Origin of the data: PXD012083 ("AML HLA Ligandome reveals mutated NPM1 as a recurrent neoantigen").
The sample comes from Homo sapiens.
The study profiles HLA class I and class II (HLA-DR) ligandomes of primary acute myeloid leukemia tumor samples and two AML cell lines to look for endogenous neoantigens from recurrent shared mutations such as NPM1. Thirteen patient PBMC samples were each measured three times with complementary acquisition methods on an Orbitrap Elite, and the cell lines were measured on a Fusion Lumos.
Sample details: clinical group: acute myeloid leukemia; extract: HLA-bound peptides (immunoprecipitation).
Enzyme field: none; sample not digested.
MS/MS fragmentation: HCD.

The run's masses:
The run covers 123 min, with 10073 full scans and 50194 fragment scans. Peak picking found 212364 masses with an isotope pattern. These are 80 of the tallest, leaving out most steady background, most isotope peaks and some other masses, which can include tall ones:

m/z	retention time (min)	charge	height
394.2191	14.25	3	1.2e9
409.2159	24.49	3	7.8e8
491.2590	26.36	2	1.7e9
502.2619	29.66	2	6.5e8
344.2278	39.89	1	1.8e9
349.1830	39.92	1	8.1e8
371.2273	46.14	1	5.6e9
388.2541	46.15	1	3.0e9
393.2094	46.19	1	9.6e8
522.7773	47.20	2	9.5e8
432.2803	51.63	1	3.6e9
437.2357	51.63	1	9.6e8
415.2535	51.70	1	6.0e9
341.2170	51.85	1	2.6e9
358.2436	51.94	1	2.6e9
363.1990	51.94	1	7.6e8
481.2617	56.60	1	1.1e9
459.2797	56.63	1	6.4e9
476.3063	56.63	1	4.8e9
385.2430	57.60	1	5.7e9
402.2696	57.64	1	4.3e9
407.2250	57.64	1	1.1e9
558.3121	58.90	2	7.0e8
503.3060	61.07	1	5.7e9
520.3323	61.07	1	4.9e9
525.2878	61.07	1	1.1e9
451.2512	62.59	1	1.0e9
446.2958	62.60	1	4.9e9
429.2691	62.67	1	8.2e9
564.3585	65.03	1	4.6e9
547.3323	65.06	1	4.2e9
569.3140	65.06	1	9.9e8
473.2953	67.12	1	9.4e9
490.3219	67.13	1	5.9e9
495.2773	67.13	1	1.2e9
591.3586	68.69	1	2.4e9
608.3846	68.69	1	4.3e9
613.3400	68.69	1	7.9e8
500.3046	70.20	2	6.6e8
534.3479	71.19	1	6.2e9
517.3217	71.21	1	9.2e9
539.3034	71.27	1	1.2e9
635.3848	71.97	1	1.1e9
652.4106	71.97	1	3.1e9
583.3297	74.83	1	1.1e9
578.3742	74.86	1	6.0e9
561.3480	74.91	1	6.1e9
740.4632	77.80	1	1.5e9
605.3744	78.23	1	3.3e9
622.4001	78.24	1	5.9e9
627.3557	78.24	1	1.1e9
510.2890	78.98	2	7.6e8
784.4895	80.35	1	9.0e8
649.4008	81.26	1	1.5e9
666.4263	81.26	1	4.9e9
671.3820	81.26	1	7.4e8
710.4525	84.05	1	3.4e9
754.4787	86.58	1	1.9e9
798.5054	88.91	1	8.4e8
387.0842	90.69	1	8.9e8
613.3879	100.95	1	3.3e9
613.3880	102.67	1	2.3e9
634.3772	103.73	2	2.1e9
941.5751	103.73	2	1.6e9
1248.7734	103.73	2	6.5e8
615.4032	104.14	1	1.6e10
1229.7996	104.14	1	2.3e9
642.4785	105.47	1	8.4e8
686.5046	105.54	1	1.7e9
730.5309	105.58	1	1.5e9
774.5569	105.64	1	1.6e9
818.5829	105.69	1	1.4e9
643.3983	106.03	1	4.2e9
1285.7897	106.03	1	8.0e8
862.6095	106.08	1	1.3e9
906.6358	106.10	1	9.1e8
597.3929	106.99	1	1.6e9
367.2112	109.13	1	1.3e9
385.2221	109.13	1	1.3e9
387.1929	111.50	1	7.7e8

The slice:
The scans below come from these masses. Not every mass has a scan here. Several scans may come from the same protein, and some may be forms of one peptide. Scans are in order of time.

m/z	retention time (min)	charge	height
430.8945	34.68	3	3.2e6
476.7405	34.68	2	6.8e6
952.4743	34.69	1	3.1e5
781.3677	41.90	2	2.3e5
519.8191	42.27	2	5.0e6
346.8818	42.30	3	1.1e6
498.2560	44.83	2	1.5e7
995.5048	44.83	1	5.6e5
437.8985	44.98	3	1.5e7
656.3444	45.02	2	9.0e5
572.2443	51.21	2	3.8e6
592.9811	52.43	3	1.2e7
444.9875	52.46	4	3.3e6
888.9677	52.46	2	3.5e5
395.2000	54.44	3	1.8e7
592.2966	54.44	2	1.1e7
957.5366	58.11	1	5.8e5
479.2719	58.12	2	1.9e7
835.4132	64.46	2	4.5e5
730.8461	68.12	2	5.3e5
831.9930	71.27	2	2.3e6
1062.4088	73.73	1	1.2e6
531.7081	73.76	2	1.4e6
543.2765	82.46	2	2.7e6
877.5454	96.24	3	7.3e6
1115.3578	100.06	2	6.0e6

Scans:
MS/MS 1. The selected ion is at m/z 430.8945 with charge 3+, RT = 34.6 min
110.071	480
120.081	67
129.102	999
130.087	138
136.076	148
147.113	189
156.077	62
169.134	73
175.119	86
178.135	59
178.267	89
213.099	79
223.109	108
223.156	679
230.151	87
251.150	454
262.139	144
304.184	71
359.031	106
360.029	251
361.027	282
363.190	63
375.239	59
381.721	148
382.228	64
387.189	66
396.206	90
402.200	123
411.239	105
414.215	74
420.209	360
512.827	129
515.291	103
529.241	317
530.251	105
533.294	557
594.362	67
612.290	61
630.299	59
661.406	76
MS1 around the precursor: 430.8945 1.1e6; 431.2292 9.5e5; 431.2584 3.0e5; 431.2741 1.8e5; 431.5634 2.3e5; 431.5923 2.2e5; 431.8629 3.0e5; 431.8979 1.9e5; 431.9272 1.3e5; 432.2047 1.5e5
Suggested sequence: HIYDTKLGTDK
Posterior probability: 99%
Identified fragments:
110.071,imm. H
129.102,y1-H2O
130.087,y1-NH3
136.076,imm. Y
147.113,y1
223.156,a2
230.151,int(TK)
251.150,b2
262.139,y2
363.190,y3
381.721,y7^2
387.189,int(LGTD)
396.206,b3-H2O
402.200,y4-H2O
414.215,b3
420.209,y4
515.291,y5-H2O
529.241,b4
533.294,y5

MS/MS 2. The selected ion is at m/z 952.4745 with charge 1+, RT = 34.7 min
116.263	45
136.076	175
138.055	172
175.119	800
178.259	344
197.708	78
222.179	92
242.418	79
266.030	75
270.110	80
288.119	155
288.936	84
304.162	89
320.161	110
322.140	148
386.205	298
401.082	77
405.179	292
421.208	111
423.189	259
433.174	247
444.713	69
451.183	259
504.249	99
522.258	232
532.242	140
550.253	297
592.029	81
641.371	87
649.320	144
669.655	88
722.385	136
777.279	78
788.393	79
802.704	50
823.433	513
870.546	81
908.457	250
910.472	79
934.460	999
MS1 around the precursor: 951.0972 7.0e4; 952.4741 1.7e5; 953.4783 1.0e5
Suggested sequence: ETGYVVER
Posterior probability: 99%
Identified fragments:
136.076,imm. Y
175.119,y1
288.119,b3
304.162,y2
320.161,int(GYV)
322.140,int(TGY)
421.208,int(TGYV)
423.189,a4
433.174,b4-H2O
451.183,b4
522.258,a5
532.242,b5-H2O
550.253,b5
649.320,b6
722.385,y6
823.433,y7
934.460,prec-H2O

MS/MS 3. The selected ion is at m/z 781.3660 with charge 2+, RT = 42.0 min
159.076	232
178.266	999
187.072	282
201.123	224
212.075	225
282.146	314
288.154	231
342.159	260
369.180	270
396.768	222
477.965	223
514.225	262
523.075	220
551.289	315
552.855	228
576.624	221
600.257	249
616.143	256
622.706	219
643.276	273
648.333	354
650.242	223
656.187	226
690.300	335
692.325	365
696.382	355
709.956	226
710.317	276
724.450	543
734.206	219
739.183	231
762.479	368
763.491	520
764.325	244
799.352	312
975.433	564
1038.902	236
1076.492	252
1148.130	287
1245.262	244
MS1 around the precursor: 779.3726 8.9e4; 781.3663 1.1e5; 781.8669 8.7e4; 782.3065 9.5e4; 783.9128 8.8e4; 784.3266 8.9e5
Suggested sequence: TVSPTTPTSPTEGEAS
Posterior probability: 90%
Identified fragments:
159.076,y2-H2O
201.123,b2
288.154,b3
690.300,y7
975.433,y10
1076.492,y11

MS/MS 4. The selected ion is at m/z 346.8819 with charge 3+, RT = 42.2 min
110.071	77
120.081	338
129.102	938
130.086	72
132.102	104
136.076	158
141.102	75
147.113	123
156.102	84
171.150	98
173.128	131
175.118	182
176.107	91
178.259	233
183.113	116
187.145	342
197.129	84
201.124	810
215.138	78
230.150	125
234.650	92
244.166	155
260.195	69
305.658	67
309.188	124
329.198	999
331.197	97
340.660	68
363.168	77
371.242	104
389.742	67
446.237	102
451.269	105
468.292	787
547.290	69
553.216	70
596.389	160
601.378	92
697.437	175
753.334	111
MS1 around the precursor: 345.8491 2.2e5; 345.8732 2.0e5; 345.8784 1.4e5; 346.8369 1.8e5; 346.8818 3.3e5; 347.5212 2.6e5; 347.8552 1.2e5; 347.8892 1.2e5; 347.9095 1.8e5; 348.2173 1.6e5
Suggested sequence: DIITKPPVR
Posterior probability: 99%
Identified fragments:
175.118,y1
201.124,a2
234.650,y4^2
371.242,y3
451.269,y4-NH3
468.292,y4
596.389,y5
697.437,y6

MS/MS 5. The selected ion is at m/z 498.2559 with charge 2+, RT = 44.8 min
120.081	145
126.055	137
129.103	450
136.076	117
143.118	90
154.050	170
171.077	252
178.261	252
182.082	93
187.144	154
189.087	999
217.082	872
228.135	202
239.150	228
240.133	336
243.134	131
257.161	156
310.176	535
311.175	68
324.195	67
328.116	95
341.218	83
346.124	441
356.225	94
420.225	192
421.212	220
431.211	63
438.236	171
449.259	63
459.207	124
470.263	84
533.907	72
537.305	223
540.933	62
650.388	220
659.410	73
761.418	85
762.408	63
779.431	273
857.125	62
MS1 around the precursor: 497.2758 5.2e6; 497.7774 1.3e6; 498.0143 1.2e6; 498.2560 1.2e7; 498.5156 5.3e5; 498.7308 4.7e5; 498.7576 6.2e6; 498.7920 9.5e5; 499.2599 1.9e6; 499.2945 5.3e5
Suggested sequence: SEELVQKY
Posterior probability: 99%
Identified fragments:
136.076,imm. Y
182.082,y1
189.087,a2
217.082,b2
228.135,int(VQ)
243.134,int(EL)
257.161,int(QK)
310.176,y2
328.116,b3-H2O
341.218,int(LVQ)
346.124,b3
420.225,y3-H2O
421.212,y3-NH3
431.211,a4
438.236,y3
459.207,b4
470.263,int(ELVQ)
537.305,y4
650.388,y5
761.418,y6-H2O
762.408,y6-NH3
779.431,y6

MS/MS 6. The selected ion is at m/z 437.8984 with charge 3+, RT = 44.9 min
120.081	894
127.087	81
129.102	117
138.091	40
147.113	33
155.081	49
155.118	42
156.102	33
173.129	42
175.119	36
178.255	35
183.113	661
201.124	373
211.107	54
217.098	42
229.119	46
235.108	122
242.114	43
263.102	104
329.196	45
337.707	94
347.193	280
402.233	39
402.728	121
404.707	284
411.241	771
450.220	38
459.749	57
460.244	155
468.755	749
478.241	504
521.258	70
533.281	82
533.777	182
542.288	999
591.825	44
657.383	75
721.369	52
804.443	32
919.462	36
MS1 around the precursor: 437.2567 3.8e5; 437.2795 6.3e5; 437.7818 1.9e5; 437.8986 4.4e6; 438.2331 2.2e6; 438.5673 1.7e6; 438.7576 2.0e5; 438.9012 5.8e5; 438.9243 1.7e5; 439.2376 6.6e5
Suggested sequence: EVFDFSQRRK
Posterior probability: 99%
Identified fragments:
120.081,imm. F
129.102,y1-H2O
147.113,y1
201.124,a2
211.107,b2-H2O
217.098,int(FS-H2O)
229.119,b2
235.108,int(FS)
263.102,int(FD)
329.196,y5-NH3^2
337.707,y5^2
402.233,y6-H2O^2
402.728,y6-NH3^2
411.241,y6^2
459.749,y7-H2O^2
460.244,y7-NH3^2
468.755,y7^2
533.281,y8-H2O^2
533.777,y8-NH3^2
542.288,y8^2
591.825,y9^2
657.383,y5-NH3
804.443,y6-NH3

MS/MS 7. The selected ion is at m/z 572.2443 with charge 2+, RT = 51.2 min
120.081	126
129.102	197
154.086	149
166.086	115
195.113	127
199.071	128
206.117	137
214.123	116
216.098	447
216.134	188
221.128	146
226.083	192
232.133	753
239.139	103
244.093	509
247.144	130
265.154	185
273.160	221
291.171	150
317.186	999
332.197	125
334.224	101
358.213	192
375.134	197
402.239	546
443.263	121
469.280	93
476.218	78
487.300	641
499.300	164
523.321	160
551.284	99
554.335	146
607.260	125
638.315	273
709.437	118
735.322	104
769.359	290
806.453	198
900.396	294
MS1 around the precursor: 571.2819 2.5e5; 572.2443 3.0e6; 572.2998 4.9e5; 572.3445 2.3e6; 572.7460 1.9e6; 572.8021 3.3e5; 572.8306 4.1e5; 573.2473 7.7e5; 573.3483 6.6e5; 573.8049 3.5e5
Suggested sequence: NEMMSKEQF
Posterior probability: 99%
Identified fragments:
120.081,imm. F
166.086,y1
216.098,a2
226.083,b2-H2O
244.093,b2
375.134,b3
476.218,int(MSKE)
551.284,y4
638.315,y5
769.359,y6
900.396,y7

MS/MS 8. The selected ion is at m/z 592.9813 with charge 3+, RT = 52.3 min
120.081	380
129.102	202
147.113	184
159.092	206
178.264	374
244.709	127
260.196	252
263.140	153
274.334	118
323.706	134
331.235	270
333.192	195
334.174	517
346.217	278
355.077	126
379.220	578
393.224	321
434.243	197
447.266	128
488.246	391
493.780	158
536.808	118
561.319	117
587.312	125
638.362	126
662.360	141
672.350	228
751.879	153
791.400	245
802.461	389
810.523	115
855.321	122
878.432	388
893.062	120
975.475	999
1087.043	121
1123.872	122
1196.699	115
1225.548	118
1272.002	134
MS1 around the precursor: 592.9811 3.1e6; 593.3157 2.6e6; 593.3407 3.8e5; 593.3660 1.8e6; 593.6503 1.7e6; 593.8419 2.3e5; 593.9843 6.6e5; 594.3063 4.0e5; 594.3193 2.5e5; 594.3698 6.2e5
Suggested sequence: FKRELQPSEEVTWK
Posterior probability: 99%
Identified fragments:
120.081,imm. F
129.102,y1-H2O
147.113,y1
159.092,imm. W
333.192,y2
393.224,b6-NH3^2
434.243,y3
488.246,y8^2
493.780,b8^2
561.319,b4
587.312,prec-NH3^3
662.360,y5
672.350,b11^2
791.400,y6
802.461,b6
878.432,y7
975.475,y8

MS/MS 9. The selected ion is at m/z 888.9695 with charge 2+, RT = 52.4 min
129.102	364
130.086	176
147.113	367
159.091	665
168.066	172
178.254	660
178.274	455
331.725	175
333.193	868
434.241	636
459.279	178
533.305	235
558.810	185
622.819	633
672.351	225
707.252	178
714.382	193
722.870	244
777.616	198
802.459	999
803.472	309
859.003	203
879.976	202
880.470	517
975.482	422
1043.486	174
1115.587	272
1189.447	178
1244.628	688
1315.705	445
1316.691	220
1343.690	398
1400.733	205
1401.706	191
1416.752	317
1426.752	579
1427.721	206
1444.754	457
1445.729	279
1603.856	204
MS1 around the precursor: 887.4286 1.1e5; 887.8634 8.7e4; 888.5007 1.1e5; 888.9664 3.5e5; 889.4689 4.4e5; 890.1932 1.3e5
Same neutral mass as scan 8, at another charge and at about the same time. The peaks in common include that scan's b6, b11^2, y1, y2, y3 and y8.
Suggested sequence: FKRELQPSEEVTWK
Posterior probability: 90%
Identified fragments:
129.102,y1-H2O
130.086,y1-NH3
147.113,y1
159.091,imm. W
333.193,y2
434.241,y3
533.305,y4
622.819,b10^2
672.351,b11^2
722.870,b12^2
802.459,b6
879.976,prec-H2O^2
975.482,y8
1115.587,b9
1244.628,b10
1315.705,a11
1343.690,b11
1416.752,a12
1426.752,b12-H2O
1427.721,b12-NH3
1444.754,b12

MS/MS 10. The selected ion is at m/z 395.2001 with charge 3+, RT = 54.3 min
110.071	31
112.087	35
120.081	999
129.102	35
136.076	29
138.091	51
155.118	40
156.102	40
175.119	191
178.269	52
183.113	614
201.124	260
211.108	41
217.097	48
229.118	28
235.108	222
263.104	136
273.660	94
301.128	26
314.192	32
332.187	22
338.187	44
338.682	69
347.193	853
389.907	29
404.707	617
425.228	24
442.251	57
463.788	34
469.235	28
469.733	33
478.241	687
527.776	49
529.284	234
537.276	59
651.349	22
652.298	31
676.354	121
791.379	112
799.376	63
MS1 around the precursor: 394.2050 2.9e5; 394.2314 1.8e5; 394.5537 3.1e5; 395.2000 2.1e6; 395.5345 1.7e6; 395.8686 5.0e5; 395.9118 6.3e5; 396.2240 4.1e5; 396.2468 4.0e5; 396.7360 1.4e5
Relative to scan 6, this peptide measures about 128.09 Da lighter. Shared peaks include scan 6's b2. Shifted by that mass, divided by the ion's charge: scan 6's y5^2 to 273.660 (y4^2 here), y6^2 to 347.193 (y5^2 here), y7^2 to 404.707 (y6^2 here), y8^2 to 478.241 (y7^2 here), y9^2 to 527.776 (y8^2 here).
Suggested sequence: EVFDFSQRR
Posterior probability: 99%
Identified fragments:
112.087,imm. R-NH3
120.081,imm. F
175.119,y1
201.124,a2
211.108,b2-H2O
217.097,int(FS-H2O)
229.118,b2
235.108,int(FS)
263.104,int(FD)
273.660,y4^2
314.192,y2-NH3
338.187,y5-H2O^2
338.682,y5-NH3^2
347.193,y5^2
404.707,y6^2
442.251,y3-NH3
469.235,y7-H2O^2
469.733,y7-NH3^2
478.241,y7^2
527.776,y8^2
529.284,y4-NH3
676.354,y5-NH3
791.379,y6-NH3

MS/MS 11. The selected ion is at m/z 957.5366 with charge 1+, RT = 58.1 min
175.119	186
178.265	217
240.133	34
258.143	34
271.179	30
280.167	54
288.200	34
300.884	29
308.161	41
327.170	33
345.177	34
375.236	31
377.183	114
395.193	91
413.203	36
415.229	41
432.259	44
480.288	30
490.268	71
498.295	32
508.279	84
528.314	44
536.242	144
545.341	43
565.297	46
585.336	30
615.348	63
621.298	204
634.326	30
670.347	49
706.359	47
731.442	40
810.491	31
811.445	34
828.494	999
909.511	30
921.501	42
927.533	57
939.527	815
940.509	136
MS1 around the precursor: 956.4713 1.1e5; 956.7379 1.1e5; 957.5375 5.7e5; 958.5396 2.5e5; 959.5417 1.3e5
Suggested sequence: EPVSLGSLR
Posterior probability: 99%
Identified fragments:
175.119,y1
240.133,int(SLG-H2O)
258.143,int(SLG)
288.200,y2
345.177,int(SLGS)
375.236,y3
395.193,b4-H2O
413.203,b4
415.229,y4-NH3
432.259,y4
508.279,b5-H2O
528.314,y5-NH3
545.341,y5
565.297,b6-H2O
615.348,y6-NH3
670.347,b7
731.442,y7
810.491,y8-H2O
828.494,y8
939.527,prec-H2O
940.509,prec-NH3

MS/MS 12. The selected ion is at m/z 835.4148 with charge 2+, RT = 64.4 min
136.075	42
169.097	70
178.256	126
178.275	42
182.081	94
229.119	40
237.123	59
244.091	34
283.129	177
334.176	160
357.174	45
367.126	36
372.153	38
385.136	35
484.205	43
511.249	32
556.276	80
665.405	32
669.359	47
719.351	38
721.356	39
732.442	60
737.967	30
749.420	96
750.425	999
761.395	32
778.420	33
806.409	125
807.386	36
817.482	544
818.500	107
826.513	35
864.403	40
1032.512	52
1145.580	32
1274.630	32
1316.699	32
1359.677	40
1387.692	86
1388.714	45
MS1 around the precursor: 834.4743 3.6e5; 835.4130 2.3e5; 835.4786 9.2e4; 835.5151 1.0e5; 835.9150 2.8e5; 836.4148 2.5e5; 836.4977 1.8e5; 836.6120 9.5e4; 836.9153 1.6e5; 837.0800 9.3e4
Suggested sequence: IDQQAIHPELNGATY
Posterior probability: 99%
Identified fragments:
136.075,imm. Y
182.081,y1
229.119,b2
283.129,y2
357.174,b3
372.153,int(DQQ)
511.249,int(PELNG)
556.276,b5
669.359,b6
721.356,y13^2
778.420,a7
806.409,b7
864.403,y8
1032.512,b9
1145.580,b10
1387.692,b13

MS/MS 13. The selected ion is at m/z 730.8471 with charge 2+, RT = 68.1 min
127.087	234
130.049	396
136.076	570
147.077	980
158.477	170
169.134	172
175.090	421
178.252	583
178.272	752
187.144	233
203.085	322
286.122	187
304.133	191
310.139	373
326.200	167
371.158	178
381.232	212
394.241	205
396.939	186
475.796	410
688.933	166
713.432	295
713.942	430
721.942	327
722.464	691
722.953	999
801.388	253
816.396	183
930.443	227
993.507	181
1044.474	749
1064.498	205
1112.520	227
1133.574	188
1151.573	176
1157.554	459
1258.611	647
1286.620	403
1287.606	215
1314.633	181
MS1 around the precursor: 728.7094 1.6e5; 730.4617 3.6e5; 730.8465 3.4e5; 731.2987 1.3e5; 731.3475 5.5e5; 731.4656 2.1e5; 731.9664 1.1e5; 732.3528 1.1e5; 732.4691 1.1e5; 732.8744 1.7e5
Suggested sequence: AMTLNERFTSYQ
Posterior probability: 99%
Identified fragments:
130.049,y1-NH3
136.076,imm. Y
147.077,y1
175.090,a2
203.085,b2
286.122,b3-H2O
304.133,b3
310.139,y2
801.388,y6
816.396,b7
930.443,y7
1044.474,y8
1157.554,y9
1258.611,y10
1286.620,a11
1314.633,b11

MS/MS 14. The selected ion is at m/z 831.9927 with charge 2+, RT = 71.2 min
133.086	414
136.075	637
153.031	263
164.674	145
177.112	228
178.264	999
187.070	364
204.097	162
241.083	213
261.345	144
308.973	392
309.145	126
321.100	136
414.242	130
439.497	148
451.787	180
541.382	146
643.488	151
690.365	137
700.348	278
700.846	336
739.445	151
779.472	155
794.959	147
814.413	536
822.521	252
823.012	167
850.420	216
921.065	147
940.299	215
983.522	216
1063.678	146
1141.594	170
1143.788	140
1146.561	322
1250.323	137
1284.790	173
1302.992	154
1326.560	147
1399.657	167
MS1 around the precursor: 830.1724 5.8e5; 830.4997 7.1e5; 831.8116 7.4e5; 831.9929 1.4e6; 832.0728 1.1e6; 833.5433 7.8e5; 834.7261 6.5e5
Suggested sequence: no peptide assigned

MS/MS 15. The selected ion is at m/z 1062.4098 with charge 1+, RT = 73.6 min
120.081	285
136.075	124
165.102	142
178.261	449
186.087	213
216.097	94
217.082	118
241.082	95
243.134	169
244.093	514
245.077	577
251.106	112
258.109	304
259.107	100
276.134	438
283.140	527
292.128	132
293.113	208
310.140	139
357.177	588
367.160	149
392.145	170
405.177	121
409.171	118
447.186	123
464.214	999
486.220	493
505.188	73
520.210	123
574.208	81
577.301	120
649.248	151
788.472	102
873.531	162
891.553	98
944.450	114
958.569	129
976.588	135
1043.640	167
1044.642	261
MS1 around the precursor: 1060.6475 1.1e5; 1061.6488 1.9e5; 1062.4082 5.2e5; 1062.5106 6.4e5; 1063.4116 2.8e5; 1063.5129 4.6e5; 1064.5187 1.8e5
Suggested sequence: DEFQEYTM
Posterior probability: 98%
Identified fragments:
120.081,imm. F
136.075,imm. Y
217.082,a2
245.077,b2
251.106,y2
392.145,b3
520.210,b4
649.248,b5
Likely co-fragmented peptide: NELEIPGQY/1 at m/z 1062.51, with b2 244.093, y2 310.140, b3 357.177, y3 367.160, y4 464.214, b4 486.220, y5 577.301

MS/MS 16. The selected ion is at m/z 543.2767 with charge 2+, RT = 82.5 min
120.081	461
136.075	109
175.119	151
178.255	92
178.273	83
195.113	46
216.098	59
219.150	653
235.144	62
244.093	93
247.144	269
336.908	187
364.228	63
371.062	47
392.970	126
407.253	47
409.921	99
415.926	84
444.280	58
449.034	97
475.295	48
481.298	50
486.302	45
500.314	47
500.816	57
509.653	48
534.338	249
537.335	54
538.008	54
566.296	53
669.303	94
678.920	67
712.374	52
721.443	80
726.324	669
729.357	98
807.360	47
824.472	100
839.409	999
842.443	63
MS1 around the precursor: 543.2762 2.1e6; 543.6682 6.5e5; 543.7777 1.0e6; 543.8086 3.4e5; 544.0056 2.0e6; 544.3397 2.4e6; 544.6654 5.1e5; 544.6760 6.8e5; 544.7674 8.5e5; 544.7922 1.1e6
Suggested sequence: FVIGCYLDR
Posterior probability: 99%
Identified fragments:
120.081,imm. F
136.075,imm. Y
175.119,y1
219.150,a2
247.144,b2
566.296,y4
669.303,y5
726.324,y6
839.409,y7

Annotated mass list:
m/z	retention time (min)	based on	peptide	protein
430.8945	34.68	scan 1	HIYDTKLGTDK	CNN2
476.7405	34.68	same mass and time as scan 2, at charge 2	ETGYVVER	BCLAF1
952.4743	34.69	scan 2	ETGYVVER	BCLAF1
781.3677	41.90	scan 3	TVSPTTPTSPTEGEAS	DYNC1LI1
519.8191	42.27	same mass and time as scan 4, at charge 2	DIITKPPVR	DYNC1LI1
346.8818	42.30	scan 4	DIITKPPVR	DYNC1LI1
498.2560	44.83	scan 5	SEELVQKY	RTN4
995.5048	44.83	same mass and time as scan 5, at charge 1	SEELVQKY	RTN4
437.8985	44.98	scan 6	EVFDFSQRRK	NFE2L2
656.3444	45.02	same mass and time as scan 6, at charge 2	EVFDFSQRRK	NFE2L2
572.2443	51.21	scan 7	NEMMSKEQF	NFE2L2
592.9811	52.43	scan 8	FKRELQPSEEVTWK	NDUFB1
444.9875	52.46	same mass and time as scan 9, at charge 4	FKRELQPSEEVTWK	NDUFB1
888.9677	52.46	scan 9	FKRELQPSEEVTWK	NDUFB1
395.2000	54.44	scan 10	EVFDFSQRR	NFE2L2
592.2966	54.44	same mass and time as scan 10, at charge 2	EVFDFSQRR	NFE2L2
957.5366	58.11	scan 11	EPVSLGSLR	GPX1
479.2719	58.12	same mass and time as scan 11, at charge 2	EPVSLGSLR	GPX1
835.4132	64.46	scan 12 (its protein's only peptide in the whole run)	IDQQAIHPELNGATY	CTBP2 (rests on one peptide)
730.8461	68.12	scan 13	AMTLNERFTSYQ	BCLAF1
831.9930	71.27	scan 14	unassigned	-
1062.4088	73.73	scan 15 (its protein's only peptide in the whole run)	DEFQEYTM	CHURC1 (rests on one peptide)
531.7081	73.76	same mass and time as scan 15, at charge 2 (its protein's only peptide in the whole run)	DEFQEYTM	CHURC1 (rests on one peptide)
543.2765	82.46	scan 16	FVIGCYLDR	NDUFB1
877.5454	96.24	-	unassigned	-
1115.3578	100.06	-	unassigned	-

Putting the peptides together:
- Scans 2 and 13: 2 peptides of Bcl-2-associated transcription factor 1 (BCLAF1, Q9NYF8). These scans cover residues 463-470 and 625-636 of its 920 residues.
- Scans 3 and 4: 2 peptides of Cytoplasmic dynein 1 light intermediate chain 1 (DYNC1LI1, Q9Y6G9). These scans cover residues 351-359 and 508-523 of its 523 residues.
- Scans 6, 7 and 10: 3 peptides of Nuclear factor erythroid 2-related factor 2 (NFE2L2, Q16236). These scans cover residues 35-44 and 482-490 of its 605 residues.
- Scans 8, 9 and 16: 2 peptides of NADH dehydrogenase [ubiquinone] 1 beta subcomplex subunit 1 (NDUFB1, O75438). These scans cover residues 21-29 and 45-58 of its 58 residues.